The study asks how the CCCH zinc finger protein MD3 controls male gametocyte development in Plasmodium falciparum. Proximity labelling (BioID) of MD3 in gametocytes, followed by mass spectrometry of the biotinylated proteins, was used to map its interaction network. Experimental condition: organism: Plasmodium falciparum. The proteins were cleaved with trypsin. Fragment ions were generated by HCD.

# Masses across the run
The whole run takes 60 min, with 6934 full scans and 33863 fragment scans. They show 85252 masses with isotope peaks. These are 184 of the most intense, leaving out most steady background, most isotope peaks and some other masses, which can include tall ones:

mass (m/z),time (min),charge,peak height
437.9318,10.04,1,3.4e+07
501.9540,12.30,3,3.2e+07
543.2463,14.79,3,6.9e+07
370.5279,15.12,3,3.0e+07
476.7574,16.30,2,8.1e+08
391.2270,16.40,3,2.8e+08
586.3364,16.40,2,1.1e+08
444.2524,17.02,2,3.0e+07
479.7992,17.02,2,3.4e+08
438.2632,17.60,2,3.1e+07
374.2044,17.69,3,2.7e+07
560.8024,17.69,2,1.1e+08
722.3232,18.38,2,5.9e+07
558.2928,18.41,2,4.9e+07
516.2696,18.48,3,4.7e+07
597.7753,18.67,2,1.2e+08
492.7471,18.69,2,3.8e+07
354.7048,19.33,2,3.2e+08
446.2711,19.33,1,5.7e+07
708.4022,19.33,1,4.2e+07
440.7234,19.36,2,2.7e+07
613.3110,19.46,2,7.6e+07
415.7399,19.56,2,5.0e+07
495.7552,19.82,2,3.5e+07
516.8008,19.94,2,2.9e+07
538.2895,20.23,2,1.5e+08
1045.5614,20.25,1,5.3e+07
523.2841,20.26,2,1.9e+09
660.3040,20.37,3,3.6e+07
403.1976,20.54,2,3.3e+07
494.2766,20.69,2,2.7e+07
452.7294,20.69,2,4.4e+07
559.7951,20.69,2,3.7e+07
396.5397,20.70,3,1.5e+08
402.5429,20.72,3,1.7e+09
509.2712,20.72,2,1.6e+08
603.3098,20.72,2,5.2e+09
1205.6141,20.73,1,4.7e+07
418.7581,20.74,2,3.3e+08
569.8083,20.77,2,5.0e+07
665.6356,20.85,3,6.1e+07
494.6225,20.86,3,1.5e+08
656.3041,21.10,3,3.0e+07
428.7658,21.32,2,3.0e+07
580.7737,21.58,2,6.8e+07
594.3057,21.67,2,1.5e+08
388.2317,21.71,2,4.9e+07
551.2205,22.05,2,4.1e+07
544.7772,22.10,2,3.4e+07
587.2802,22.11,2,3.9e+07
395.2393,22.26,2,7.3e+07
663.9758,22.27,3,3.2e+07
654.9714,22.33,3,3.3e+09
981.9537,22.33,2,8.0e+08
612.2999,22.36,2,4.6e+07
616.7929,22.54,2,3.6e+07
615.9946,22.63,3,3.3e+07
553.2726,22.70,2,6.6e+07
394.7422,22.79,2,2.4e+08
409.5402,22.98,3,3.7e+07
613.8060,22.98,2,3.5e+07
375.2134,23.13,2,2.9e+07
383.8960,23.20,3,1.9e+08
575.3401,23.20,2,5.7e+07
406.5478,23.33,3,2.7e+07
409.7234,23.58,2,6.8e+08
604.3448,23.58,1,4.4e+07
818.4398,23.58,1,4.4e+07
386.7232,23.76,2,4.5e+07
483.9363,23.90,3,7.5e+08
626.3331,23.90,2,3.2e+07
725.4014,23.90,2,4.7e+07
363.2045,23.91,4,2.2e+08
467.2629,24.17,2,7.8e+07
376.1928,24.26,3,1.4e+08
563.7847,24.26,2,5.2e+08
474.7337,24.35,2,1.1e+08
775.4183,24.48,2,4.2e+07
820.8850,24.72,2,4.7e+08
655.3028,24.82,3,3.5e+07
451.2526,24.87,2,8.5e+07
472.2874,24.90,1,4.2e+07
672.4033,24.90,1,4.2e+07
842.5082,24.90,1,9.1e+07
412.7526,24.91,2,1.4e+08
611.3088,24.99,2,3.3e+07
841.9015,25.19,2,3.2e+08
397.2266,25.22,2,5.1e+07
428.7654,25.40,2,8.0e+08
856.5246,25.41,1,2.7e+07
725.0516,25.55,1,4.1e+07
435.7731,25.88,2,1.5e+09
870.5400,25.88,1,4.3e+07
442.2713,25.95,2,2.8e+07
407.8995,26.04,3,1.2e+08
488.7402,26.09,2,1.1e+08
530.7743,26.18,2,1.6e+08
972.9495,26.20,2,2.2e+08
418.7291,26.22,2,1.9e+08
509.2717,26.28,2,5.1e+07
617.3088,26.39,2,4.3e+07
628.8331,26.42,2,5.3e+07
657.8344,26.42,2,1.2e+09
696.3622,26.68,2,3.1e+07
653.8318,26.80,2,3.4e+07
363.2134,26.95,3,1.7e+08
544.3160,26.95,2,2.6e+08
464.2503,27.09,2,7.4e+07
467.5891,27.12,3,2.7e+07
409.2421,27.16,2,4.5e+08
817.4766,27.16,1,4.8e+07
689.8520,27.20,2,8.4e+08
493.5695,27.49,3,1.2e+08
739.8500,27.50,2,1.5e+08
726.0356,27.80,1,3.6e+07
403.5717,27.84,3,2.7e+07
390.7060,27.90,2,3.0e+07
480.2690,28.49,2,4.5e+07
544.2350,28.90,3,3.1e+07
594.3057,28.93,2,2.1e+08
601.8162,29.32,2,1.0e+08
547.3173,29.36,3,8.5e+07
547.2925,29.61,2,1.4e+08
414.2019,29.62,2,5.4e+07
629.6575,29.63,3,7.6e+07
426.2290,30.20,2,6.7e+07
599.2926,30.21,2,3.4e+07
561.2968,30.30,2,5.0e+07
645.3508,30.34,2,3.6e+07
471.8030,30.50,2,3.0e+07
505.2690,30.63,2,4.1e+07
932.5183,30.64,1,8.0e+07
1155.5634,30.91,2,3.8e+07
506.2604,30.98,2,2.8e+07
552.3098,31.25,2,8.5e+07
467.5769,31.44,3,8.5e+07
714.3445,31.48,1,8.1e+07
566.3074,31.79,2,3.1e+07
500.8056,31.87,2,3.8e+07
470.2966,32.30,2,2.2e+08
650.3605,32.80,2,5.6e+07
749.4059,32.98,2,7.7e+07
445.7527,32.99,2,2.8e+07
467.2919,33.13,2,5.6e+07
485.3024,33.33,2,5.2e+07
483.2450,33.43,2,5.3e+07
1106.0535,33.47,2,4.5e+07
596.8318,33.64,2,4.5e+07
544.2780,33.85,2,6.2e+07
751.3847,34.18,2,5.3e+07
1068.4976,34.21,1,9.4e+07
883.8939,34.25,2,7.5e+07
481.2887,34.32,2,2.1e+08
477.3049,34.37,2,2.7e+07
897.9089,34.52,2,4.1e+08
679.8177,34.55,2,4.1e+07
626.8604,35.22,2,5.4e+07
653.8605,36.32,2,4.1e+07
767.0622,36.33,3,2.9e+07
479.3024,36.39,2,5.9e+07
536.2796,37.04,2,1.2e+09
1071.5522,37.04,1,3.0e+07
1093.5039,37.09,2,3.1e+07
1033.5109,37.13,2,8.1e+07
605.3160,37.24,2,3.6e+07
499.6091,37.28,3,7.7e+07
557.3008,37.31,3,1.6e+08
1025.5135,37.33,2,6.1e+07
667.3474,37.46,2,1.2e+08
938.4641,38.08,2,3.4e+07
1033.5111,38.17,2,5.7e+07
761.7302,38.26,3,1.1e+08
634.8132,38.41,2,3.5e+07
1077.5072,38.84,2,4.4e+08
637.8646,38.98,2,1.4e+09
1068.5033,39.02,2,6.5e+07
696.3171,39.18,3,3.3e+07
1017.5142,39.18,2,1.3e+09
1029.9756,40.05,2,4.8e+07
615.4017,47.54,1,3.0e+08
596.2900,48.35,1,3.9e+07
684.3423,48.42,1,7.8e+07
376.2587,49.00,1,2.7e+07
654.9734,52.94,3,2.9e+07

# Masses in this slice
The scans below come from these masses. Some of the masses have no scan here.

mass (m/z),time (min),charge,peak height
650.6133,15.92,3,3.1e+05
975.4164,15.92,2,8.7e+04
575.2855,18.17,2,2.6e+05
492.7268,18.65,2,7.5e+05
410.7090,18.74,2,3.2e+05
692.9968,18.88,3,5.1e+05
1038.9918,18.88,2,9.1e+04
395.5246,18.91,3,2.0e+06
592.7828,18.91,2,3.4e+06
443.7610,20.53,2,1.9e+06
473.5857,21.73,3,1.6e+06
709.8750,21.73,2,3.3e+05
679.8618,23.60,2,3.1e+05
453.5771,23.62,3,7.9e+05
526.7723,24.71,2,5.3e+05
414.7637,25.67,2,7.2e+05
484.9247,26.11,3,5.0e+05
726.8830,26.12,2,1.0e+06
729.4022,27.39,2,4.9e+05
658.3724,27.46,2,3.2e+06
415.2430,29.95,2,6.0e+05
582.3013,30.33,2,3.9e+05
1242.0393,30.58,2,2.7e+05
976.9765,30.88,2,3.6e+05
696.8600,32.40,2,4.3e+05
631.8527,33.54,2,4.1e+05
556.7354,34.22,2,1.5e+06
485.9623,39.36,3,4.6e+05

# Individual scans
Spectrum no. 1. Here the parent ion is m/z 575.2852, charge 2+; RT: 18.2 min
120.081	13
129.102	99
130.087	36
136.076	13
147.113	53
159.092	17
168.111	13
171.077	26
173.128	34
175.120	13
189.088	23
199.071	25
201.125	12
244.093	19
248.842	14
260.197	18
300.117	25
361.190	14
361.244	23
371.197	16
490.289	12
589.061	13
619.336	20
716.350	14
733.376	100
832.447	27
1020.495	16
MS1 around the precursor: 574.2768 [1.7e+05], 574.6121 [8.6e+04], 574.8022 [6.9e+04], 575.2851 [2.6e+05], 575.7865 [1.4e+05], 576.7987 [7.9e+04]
Top hit: ESTVNEETLK
Confidence: near certain
Competing matches: none in contention
Interpreted peaks: y1-H2O at 129.102, y1-NH3 at 130.087, y1 at 147.113, int(TV-CO) at 173.128, a2 at 189.088, b2-H2O at 199.071, int(TV) at 201.125, int(NE) at 244.093, y2 at 260.197, b3-H2O at 300.117, y3 at 361.244, y4 at 490.289, y5 at 619.336, y6-NH3 at 716.350, y6 at 733.376, y7 at 832.447

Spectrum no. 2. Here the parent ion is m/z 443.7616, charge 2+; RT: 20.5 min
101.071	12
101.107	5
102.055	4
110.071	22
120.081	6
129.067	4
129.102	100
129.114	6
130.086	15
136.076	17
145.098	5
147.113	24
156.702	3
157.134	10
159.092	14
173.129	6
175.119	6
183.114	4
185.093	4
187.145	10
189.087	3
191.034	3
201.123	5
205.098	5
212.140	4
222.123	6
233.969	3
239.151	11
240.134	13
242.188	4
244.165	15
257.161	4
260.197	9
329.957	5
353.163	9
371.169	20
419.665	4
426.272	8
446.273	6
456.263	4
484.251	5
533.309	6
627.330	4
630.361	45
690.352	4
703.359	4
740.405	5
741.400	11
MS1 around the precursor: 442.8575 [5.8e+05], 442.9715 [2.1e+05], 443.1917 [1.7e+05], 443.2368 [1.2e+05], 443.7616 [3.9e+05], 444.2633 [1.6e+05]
Top hit: KQPSWLK
Confidence: near certain
Competing matches: none in contention
Interpreted peaks: Imm-Q at 101.071, a1 at 101.107, y1-H2O at 129.102, y1-NH3 at 130.086, y1 at 147.113, Imm-W at 159.092, b2-H2O at 239.151, b2-NH3 at 240.134, y2-H2O at 242.188, b2 at 257.161, y2 at 260.197, y3 at 446.273, y4 at 533.309, b5 at 627.330, y5 at 630.361, b6 at 740.405, y6-NH3 at 741.400

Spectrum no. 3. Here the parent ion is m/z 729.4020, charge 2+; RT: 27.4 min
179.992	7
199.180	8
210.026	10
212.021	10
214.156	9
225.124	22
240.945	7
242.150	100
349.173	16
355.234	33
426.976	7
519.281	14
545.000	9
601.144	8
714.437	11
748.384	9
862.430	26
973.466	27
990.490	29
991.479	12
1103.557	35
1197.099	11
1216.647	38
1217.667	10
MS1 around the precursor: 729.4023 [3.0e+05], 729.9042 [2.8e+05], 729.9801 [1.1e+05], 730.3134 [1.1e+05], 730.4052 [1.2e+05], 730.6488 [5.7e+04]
Top hit: IQIIQNTQGLSDK
Confidence: near certain
Competing matches: none in contention
Interpreted peaks: a2 at 214.156, b2-NH3 at 225.124, b2 at 242.150, y3 at 349.173, b3 at 355.234, y5 at 519.281, y7 at 748.384, y8 at 862.430, y9-NH3 at 973.466, y9 at 990.490, y10 at 1103.557, y11 at 1216.647

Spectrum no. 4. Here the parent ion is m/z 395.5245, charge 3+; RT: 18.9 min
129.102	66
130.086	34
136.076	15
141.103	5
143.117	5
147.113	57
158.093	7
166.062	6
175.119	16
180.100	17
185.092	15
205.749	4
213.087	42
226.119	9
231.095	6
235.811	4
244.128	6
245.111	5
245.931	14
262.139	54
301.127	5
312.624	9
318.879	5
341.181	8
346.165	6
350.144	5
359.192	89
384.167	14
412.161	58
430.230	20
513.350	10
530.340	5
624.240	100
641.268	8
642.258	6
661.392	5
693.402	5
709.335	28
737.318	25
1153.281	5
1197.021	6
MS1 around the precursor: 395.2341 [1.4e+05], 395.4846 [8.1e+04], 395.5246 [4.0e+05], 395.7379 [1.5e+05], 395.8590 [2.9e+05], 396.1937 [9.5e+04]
Top hit: EYHPDIAPDK
Confidence: near certain
Competing matches: none in contention
Interpreted peaks: y1-H2O at 129.102, y1-NH3 at 130.086, Imm-Y at 136.076, y1 at 147.113, y3++ at 180.100, int(PD-CO) at 185.092, int(PD) at 213.087, y2-H2O at 244.128, y2-NH3 at 245.111, y2 at 262.139, int(YH) at 301.127, b5-H2O++ at 312.624, y3-H2O at 341.181, int(HPD) at 350.144, y3 at 359.192, b3-H2O at 412.161, y4 at 430.230, b5-H2O at 624.240, b5 at 642.258, b6-H2O at 737.318

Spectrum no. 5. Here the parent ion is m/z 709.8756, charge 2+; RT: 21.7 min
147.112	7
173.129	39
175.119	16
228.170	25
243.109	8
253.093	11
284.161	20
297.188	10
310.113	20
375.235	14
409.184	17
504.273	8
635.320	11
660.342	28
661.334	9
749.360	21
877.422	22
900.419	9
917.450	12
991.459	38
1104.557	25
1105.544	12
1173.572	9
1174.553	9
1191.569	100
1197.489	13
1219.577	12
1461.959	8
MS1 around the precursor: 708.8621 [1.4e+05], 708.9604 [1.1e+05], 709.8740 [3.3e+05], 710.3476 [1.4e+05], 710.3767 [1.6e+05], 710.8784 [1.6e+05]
Top hit: VKSLNQNMESLR
Confidence: near certain
Competing matches: none in contention
Interpreted peaks: y1 at 175.119, b2 at 228.170, int(NQ) at 243.109, b3-H2O at 297.188, y3 at 375.235, y4 at 504.273, y5 at 635.320, y11++ at 660.342, y6 at 749.360, y7 at 877.422, y8 at 991.459, y9 at 1104.557, y10-H2O at 1173.572, y10-NH3 at 1174.553, y10 at 1191.569

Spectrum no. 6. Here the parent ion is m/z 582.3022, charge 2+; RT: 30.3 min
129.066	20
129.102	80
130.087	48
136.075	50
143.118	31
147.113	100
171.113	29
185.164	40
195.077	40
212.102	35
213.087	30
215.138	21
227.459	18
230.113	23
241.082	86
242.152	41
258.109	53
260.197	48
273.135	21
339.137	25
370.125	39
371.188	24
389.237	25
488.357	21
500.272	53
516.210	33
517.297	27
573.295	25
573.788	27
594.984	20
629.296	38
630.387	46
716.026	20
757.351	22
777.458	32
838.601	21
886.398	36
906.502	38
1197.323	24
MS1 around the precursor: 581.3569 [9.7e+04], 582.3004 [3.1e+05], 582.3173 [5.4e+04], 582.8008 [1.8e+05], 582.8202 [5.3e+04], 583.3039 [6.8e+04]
Top hit: QEEFLQEIK
Confidence: near certain
Competing matches: none in contention
Interpreted peaks: y1-H2O at 129.102, y1-NH3 at 130.087, y1 at 147.113, a2 at 230.113, b2-NH3 at 241.082, int(LQ) at 242.152, b2 at 258.109, y2 at 260.197, b3-NH3 at 370.125, y3 at 389.237, y4-NH3 at 500.272, b4-H2O at 516.210, y4 at 517.297, p-H2O++ at 573.295, p-NH3++ at 573.788, b5-H2O at 629.296, y5 at 630.387, b6-H2O at 757.351, y6 at 777.458, b7-H2O at 886.398, y7 at 906.502

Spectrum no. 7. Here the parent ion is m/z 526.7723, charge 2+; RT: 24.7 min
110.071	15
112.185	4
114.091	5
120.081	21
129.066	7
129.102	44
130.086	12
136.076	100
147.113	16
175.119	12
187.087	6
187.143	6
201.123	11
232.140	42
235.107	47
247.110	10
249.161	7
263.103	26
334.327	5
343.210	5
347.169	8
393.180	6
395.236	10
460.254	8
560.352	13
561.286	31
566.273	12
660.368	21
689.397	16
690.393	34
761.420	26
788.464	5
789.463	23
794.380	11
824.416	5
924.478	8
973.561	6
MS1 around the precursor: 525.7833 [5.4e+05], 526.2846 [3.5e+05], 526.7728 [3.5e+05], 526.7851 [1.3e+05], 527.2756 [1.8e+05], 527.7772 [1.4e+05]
Top hit: GAYTVTLDGR
Confidence: near certain
Competing matches: none in contention
Interpreted peaks: b2 at 129.066, Imm-Y at 136.076, y1 at 175.119, y2 at 232.140, y3 at 347.169, b4 at 393.180, y4 at 460.254, y6 at 660.368, y7 at 761.420, y8 at 924.478

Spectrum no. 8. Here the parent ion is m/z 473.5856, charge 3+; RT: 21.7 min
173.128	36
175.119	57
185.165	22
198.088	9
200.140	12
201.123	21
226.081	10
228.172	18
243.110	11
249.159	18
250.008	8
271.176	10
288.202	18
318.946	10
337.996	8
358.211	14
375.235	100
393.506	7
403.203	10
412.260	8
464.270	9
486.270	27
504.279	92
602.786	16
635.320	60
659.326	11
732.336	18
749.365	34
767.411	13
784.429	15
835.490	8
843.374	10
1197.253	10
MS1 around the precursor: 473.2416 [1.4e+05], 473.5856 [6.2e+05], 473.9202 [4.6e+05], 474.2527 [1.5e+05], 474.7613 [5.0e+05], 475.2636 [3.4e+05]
The same neutral mass as scan 5, in a different charge state and at about the same time. Shared peaks include scan 5's b2, y1, y3, y4, y5 and y6.
Top hit: VKSLNQNMESLR
Confidence: near certain
Competing matches: none in contention
Interpreted peaks: int(SL-CO) at 173.128, y1 at 175.119, int(SL) at 201.123, b2 at 228.172, int(NQ) at 243.110, y2-NH3 at 271.176, y2 at 288.202, y3-NH3 at 358.211, y3 at 375.235, y4-H2O at 486.270, y4 at 504.279, y5 at 635.320, y6-NH3 at 732.336, y6 at 749.365, b7-NH3 at 767.411, b7 at 784.429

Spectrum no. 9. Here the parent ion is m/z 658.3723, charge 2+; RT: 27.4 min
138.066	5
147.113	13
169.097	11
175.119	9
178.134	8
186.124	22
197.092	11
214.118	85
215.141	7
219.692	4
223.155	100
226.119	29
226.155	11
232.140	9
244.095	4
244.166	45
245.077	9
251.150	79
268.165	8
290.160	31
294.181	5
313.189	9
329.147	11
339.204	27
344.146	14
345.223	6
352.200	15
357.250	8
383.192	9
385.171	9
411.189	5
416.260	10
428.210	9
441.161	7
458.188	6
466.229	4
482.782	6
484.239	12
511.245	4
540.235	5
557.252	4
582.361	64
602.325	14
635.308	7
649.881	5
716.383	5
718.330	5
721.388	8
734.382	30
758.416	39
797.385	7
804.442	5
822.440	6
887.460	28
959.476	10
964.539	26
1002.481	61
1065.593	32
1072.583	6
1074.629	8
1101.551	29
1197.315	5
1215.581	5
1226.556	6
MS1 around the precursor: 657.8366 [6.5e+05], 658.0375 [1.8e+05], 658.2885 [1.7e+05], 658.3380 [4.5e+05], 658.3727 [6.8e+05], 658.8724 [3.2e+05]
Top hit: HITPDAVPQLPK
Confidence: near certain
Competing matches: none in contention
Interpreted peaks: y1 at 147.113, int(IT) at 215.141, a2 at 223.155, int(PQ) at 226.119, y2-H2O at 226.155, y2 at 244.166, b2 at 251.150, int(AVP) at 268.165, int(PQL) at 339.204, b3 at 352.200, y3 at 357.250, int(PDAV) at 383.192, int(TPDA) at 385.171, y9++ at 482.782, y5 at 582.361, b6 at 635.308, b7-H2O at 716.383, b7 at 734.382, y9 at 964.539, y10 at 1065.593, b10 at 1072.583

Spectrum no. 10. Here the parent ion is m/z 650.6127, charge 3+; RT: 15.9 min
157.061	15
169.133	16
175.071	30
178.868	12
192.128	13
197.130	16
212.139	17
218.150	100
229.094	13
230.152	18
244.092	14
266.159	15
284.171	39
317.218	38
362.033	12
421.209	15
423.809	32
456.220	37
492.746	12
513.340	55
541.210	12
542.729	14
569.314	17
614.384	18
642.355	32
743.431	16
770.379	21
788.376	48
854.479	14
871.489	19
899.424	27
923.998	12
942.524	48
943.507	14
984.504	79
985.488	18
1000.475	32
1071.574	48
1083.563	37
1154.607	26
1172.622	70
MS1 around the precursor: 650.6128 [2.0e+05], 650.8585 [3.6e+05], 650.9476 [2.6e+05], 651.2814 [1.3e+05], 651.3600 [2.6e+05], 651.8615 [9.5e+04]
Top hit: SSSNNTNNMTSNEIGDHK
Confidence: very likely
Competing matches: none in contention
Interpreted peaks: b2-H2O at 157.061, b2 at 175.071, b3-H2O at 244.092, y2-H2O at 266.159, y2 at 284.171, y4 at 456.220, y5 at 569.314, y8 at 899.424, y9 at 1000.475
Another precursor seems to contribute: KTEAQETPVVAK (2+, m/z 650.86): y2 at 218.150, b2 at 230.152, y3 at 317.218, y5 at 513.340, y6 at 614.384, y7 at 743.431, b7 at 788.376, y8 at 871.489, y9 at 942.524, b9 at 984.504, y10 at 1071.574, b10 at 1083.563, b11 at 1154.607, y11 at 1172.622

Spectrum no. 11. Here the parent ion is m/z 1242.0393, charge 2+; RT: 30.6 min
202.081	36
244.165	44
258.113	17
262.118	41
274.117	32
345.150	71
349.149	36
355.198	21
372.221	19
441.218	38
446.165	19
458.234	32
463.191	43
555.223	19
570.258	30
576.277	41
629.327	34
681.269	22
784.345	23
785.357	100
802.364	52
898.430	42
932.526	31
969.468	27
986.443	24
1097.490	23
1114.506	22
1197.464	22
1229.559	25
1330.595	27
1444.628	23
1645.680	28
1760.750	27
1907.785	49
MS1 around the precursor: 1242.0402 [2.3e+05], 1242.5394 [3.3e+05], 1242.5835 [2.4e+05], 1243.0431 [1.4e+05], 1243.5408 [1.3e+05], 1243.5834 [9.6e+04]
Top hit: SNFNIFDSNNTDQNNEQEQPK
Confidence: near certain
Competing matches: none in contention
Interpreted peaks: b2 at 202.081, y2 at 244.165, int(NF) at 262.118, b3 at 349.149, y3-NH3 at 355.198, y3 at 372.221, b4-NH3 at 446.165, b4 at 463.191, b5 at 576.277, y5 at 629.327, y8 at 986.443, y9-NH3 at 1097.490, y9 at 1114.506, y10 at 1229.559, y11 at 1330.595, y12 at 1444.628, y14 at 1645.680, y15 at 1760.750, y16 at 1907.785

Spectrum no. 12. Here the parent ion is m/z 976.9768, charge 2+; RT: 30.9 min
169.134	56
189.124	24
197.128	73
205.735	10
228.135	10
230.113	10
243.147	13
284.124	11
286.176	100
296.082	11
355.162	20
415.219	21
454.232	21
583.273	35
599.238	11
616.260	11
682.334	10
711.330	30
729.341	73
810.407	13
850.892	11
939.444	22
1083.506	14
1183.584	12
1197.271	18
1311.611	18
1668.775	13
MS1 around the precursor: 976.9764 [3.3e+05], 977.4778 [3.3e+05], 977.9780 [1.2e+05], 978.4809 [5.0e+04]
Top hit: DEENKIPDAAVEVQEPVA
Confidence: very likely
Competing matches: none in contention
Interpreted peaks: int(PV-CO) at 169.134, y2 at 189.124, int(PV) at 197.128, int(VQ) at 228.135, int(NK) at 243.147, int(PDA) at 284.124, y3 at 286.176, int(QEP) at 355.162, y4 at 415.219, int(VQEP) at 454.232, b11-NH3++ at 583.273, b5-NH3 at 599.238, b5 at 616.260, b6-H2O at 711.330, b6 at 729.341, b10 at 1083.506, b12 at 1311.611

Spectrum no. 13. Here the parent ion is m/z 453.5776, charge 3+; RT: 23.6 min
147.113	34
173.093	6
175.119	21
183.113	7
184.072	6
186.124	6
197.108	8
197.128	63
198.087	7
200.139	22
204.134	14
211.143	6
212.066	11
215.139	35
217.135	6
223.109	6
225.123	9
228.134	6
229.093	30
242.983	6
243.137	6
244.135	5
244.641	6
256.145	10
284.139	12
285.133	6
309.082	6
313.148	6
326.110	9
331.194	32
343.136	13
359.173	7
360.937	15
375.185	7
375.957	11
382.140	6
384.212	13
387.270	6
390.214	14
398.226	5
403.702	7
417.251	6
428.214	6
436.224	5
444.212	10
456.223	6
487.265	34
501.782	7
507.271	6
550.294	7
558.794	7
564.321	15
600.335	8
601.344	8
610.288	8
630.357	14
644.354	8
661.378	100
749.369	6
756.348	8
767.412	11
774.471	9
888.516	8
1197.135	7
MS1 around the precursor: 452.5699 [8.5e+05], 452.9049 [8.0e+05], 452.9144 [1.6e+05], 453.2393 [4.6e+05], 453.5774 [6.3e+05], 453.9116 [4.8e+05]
Top hit: EINNNLPFNKR
Confidence: near certain
Competing matches: none in contention
Interpreted peaks: y1 at 175.119, a2 at 215.139, b2-H2O at 225.123, b2 at 243.137, y5++ at 331.194, int(NNN) at 343.136, int(PFN) at 359.173, int(FNK) at 390.214, y3 at 417.251, int(INNN) at 456.223, int(PFNK) at 487.265, y8++ at 501.782, y9-NH3++ at 550.294, y9++ at 558.794, y4 at 564.321, y5-NH3 at 644.354, y5 at 661.378, y6 at 774.471, y7 at 888.516

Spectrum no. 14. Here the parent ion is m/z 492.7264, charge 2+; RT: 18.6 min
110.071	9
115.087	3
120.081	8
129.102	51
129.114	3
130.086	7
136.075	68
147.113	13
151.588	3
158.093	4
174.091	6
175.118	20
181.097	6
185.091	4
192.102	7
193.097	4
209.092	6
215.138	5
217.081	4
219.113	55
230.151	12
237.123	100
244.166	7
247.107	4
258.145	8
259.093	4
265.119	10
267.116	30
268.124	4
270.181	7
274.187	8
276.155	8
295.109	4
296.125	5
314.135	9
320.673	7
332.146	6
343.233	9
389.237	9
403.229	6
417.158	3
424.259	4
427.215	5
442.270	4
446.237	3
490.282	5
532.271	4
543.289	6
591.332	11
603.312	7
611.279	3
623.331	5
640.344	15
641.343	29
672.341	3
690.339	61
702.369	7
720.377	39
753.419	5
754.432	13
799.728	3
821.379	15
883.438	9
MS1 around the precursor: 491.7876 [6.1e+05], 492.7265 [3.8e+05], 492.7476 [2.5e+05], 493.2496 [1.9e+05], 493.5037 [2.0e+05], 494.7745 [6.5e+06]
Top hit: YMSAEEVR
Confidence: near certain
Competing matches: none in contention
Interpreted peaks: Imm-R at 129.114, Imm-Y at 136.075, y1-NH3 at 158.093, y1 at 175.118, a2 at 267.116, y2 at 274.187, b2 at 295.109, y3 at 403.229, int(SAEE) at 417.158, y4 at 532.271, y5 at 603.312, y6 at 690.339, y7 at 821.379
Another precursor seems to contribute: TYETTLEK (2+, m/z 492.75): y1 at 147.113, b2 at 265.119, y2 at 276.155, y3 at 389.237, y4 at 490.282, y5 at 591.332, y6 at 720.377, y7 at 883.438

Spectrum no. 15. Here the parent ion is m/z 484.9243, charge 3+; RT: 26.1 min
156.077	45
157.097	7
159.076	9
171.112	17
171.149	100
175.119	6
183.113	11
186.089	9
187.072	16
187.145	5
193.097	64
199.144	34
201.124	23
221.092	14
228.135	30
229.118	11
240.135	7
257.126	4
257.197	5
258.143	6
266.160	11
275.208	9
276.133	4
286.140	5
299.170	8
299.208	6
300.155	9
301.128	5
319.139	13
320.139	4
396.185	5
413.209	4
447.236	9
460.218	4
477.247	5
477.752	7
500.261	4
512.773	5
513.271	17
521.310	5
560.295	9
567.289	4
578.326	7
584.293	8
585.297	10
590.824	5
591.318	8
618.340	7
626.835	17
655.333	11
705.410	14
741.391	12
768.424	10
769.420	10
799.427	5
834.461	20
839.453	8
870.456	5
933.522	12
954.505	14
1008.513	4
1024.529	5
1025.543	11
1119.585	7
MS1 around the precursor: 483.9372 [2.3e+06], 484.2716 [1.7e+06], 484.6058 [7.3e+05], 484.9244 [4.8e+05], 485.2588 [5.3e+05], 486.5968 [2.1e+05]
Top hit: GYLGEVESETIKK
Confidence: near certain
Competing matches: none in contention
Interpreted peaks: a2 at 193.097, b2 at 221.092, y2-H2O at 257.197, y2 at 275.208, y10++ at 560.295, y6 at 705.410, y7 at 834.461, y8 at 933.522, y10 at 1119.585
Another precursor seems to contribute: VVAGVANALAHKYH (3+, m/z 483.94): y1 at 156.077, b2 at 199.144, y2 at 319.139, y3 at 447.236, y4 at 584.293, y5 at 655.333, y7 at 839.453, y9 at 1024.529

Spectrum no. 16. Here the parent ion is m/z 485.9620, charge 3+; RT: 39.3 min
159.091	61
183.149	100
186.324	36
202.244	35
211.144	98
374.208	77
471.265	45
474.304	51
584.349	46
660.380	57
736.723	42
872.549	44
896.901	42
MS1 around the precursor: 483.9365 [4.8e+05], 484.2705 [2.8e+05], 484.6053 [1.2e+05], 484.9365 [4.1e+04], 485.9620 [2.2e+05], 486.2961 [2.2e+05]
Top hit: PLYPIVLWAQKK
Confidence: near certain
Competing matches: none in contention
Interpreted peaks: Imm-W at 159.091, a2 at 183.149, b2 at 211.144, b3 at 374.208, b4 at 471.265, y4 at 474.304, b5 at 584.349, y5 at 660.380, y7 at 872.549

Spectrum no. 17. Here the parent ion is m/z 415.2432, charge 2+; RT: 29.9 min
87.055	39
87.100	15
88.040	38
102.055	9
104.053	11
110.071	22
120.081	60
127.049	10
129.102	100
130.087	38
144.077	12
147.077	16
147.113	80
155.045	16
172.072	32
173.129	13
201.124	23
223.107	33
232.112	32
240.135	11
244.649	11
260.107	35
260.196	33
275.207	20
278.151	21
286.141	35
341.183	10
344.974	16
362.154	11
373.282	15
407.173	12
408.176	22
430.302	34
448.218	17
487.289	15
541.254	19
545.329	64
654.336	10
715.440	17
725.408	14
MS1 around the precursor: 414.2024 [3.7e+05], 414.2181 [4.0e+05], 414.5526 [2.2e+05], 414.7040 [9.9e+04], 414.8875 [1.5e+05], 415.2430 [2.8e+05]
Top hit: NGIDGLLK
Confidence: near certain
Competing matches: none in contention
Interpreted peaks: a1 at 87.055, Imm-D at 88.040, y1-H2O at 129.102, y1-NH3 at 130.087, a2 at 144.077, y1 at 147.113, b2-NH3 at 155.045, b2 at 172.072, y2 at 260.196, int(GID) at 286.141, y3 at 373.282, y4 at 430.302, y5 at 545.329, y7 at 715.440

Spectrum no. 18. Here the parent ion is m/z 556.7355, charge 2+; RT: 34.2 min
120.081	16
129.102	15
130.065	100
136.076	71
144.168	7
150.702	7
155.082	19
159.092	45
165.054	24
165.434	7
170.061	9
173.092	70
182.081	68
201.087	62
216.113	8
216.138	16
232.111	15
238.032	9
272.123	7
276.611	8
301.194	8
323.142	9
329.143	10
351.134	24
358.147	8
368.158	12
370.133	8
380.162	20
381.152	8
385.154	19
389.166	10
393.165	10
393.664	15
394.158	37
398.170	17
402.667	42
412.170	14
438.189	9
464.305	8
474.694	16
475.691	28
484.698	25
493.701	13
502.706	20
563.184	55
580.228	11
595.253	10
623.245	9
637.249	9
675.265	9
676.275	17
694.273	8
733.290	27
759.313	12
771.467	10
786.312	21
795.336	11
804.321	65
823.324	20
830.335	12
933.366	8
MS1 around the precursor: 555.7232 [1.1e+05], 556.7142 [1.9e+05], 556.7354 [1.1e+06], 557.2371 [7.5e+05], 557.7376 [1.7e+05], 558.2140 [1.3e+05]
Top hit: none found

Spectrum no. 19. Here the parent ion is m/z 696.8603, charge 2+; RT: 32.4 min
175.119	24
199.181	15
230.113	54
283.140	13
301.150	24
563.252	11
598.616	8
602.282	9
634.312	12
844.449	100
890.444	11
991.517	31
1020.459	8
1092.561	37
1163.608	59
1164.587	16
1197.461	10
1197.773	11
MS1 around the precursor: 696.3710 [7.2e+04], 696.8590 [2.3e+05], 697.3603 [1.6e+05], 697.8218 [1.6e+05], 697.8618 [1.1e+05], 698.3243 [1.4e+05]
Top hit: TQATFPISSLGDR
Confidence: near certain
Competing matches: none in contention
Interpreted peaks: y1 at 175.119, b2 at 230.113, b3-H2O at 283.140, b3 at 301.150, y6 at 634.312, y8 at 844.449, y9 at 991.517, y10 at 1092.561, y11 at 1163.608

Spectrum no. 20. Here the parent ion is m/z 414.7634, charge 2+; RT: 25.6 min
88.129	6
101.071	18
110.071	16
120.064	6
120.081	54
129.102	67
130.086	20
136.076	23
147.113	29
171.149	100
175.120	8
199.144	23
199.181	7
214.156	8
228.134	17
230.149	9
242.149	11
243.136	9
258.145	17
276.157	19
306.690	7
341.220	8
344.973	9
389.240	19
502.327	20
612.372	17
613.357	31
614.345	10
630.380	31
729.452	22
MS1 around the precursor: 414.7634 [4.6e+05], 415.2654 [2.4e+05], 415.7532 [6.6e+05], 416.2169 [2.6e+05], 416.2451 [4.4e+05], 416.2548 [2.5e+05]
Top hit: VVQLLEK
Confidence: near certain
Competing matches: none in contention
Interpreted peaks: Imm-Q at 101.071, y1-H2O at 129.102, y1-NH3 at 130.086, y1 at 147.113, a2 at 171.149, b2 at 199.144, int(QL-CO) at 214.156, int(VQ) at 228.134, int(QL) at 242.149, int(LE) at 243.136, y2-H2O at 258.145, y2 at 276.157, y5-H2O++ at 306.690, int(VQL) at 341.220, y3 at 389.240, y4 at 502.327, y5-H2O at 612.372, y5-NH3 at 613.357, y5 at 630.380, y6 at 729.452

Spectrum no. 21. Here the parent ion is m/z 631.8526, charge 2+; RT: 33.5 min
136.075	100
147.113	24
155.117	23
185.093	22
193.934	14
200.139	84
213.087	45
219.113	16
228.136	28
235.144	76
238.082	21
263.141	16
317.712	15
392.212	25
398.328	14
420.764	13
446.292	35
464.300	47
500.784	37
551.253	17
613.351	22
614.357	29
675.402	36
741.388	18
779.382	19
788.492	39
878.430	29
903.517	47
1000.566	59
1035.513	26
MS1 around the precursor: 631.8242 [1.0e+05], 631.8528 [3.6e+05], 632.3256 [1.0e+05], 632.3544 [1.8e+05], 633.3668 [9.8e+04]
Top hit: YVPDISTNIIK
Confidence: near certain
Competing matches: none in contention
Interpreted peaks: Imm-Y at 136.075, y1 at 147.113, int(PD-CO) at 185.093, int(NI-CO) at 200.139, int(PD) at 213.087, int(NI) at 228.136, a2 at 235.144, b2 at 263.141, y9++ at 500.784, y6 at 675.402, y7 at 788.492, y8 at 903.517, y9 at 1000.566

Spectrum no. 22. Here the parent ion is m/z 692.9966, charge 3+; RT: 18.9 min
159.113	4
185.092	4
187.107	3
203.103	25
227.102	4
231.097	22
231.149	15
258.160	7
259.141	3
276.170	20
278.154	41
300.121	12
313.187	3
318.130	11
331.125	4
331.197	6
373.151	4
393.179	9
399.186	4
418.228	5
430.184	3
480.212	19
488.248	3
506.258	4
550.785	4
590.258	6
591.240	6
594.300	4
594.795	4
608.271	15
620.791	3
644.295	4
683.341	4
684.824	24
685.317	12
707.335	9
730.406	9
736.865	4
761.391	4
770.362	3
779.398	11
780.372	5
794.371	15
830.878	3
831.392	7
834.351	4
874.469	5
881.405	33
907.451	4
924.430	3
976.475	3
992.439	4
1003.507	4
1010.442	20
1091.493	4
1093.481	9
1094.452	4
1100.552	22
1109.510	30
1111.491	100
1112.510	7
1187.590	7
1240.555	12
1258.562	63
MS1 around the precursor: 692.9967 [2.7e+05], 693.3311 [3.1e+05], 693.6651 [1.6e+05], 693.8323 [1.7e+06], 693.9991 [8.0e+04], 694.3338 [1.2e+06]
Top hit: TESVTSGPMSPEGSPSKSPSK
Confidence: near certain
Competing matches: none in contention
Interpreted peaks: a2 at 203.103, b2 at 231.097, b3-H2O at 300.121, y3-H2O at 313.187, b3 at 318.130, y3 at 331.197, int(SGPM) at 373.151, b4-H2O at 399.186, y4 at 418.228, y11++ at 550.785, y12++ at 594.300, b7-H2O at 644.295, y7 at 730.406, y15++ at 736.865, y16++ at 780.372, y9 at 874.469, y10 at 1003.507, y11 at 1100.552, y12 at 1187.590
Another precursor seems to contribute: KFTESSVQSDMK (2+, m/z 693.83): b2 at 276.170, y2 at 278.154, y3 at 393.179, y4 at 480.212, b4 at 506.258, y5 at 608.271, y6 at 707.335, b7 at 779.398, y7 at 794.371, y8 at 881.405, b8 at 907.451, y9 at 1010.442, b10 at 1109.510, y10 at 1111.491, b11 at 1240.555, y11 at 1258.562

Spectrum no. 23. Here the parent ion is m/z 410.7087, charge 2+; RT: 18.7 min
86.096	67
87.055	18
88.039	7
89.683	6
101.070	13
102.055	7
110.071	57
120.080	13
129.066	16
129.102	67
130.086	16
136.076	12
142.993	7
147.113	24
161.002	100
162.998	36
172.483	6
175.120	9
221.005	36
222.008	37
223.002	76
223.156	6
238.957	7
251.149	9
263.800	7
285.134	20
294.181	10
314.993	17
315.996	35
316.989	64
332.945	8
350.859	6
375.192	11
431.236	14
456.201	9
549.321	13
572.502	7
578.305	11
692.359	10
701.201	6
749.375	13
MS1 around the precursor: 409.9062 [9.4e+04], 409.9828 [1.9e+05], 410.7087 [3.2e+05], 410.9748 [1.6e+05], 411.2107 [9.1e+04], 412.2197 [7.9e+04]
Top hit: AGNFHFK
Confidence: near certain
Competing matches: none in contention
Interpreted peaks: Imm-N at 87.055, a2 at 101.070, Imm-H at 110.071, Imm-F at 120.080, b2 at 129.066, y1-H2O at 129.102, y1-NH3 at 130.086, y1 at 147.113, y2 at 294.181, y6++ at 375.192, y3 at 431.236, int(GNFH) at 456.201, y4 at 578.305, y5 at 692.359, y6 at 749.375

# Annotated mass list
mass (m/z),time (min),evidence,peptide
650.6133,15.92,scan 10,SSSNNTNNMTSNEIGDHK
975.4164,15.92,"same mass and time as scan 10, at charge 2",SSSNNTNNMTSNEIGDHK
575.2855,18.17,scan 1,ESTVNEETLK
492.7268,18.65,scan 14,YMSAEEVR
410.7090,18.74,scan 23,AGNFHFK
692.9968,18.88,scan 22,TESVTSGPMSPEGSPSKSPSK
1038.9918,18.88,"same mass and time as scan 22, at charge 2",TESVTSGPMSPEGSPSKSPSK
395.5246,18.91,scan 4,EYHPDIAPDK
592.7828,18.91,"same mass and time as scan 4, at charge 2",EYHPDIAPDK
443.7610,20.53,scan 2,KQPSWLK
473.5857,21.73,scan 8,VKSLNQNMESLR
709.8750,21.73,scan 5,VKSLNQNMESLR
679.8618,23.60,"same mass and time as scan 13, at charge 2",EINNNLPFNKR
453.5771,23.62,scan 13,EINNNLPFNKR
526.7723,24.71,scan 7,GAYTVTLDGR
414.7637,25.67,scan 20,VVQLLEK
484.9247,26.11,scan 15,GYLGEVESETIKK
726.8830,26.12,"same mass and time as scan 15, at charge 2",GYLGEVESETIKK
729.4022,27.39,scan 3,IQIIQNTQGLSDK
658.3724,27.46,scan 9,HITPDAVPQLPK
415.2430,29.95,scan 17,NGIDGLLK
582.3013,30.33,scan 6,QEEFLQEIK
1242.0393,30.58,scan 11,SNFNIFDSNNTDQNNEQEQPK
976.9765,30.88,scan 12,DEENKIPDAAVEVQEPVA
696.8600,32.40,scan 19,TQATFPISSLGDR
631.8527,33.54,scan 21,YVPDISTNIIK
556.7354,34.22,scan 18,unknown
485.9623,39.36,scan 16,PLYPIVLWAQKK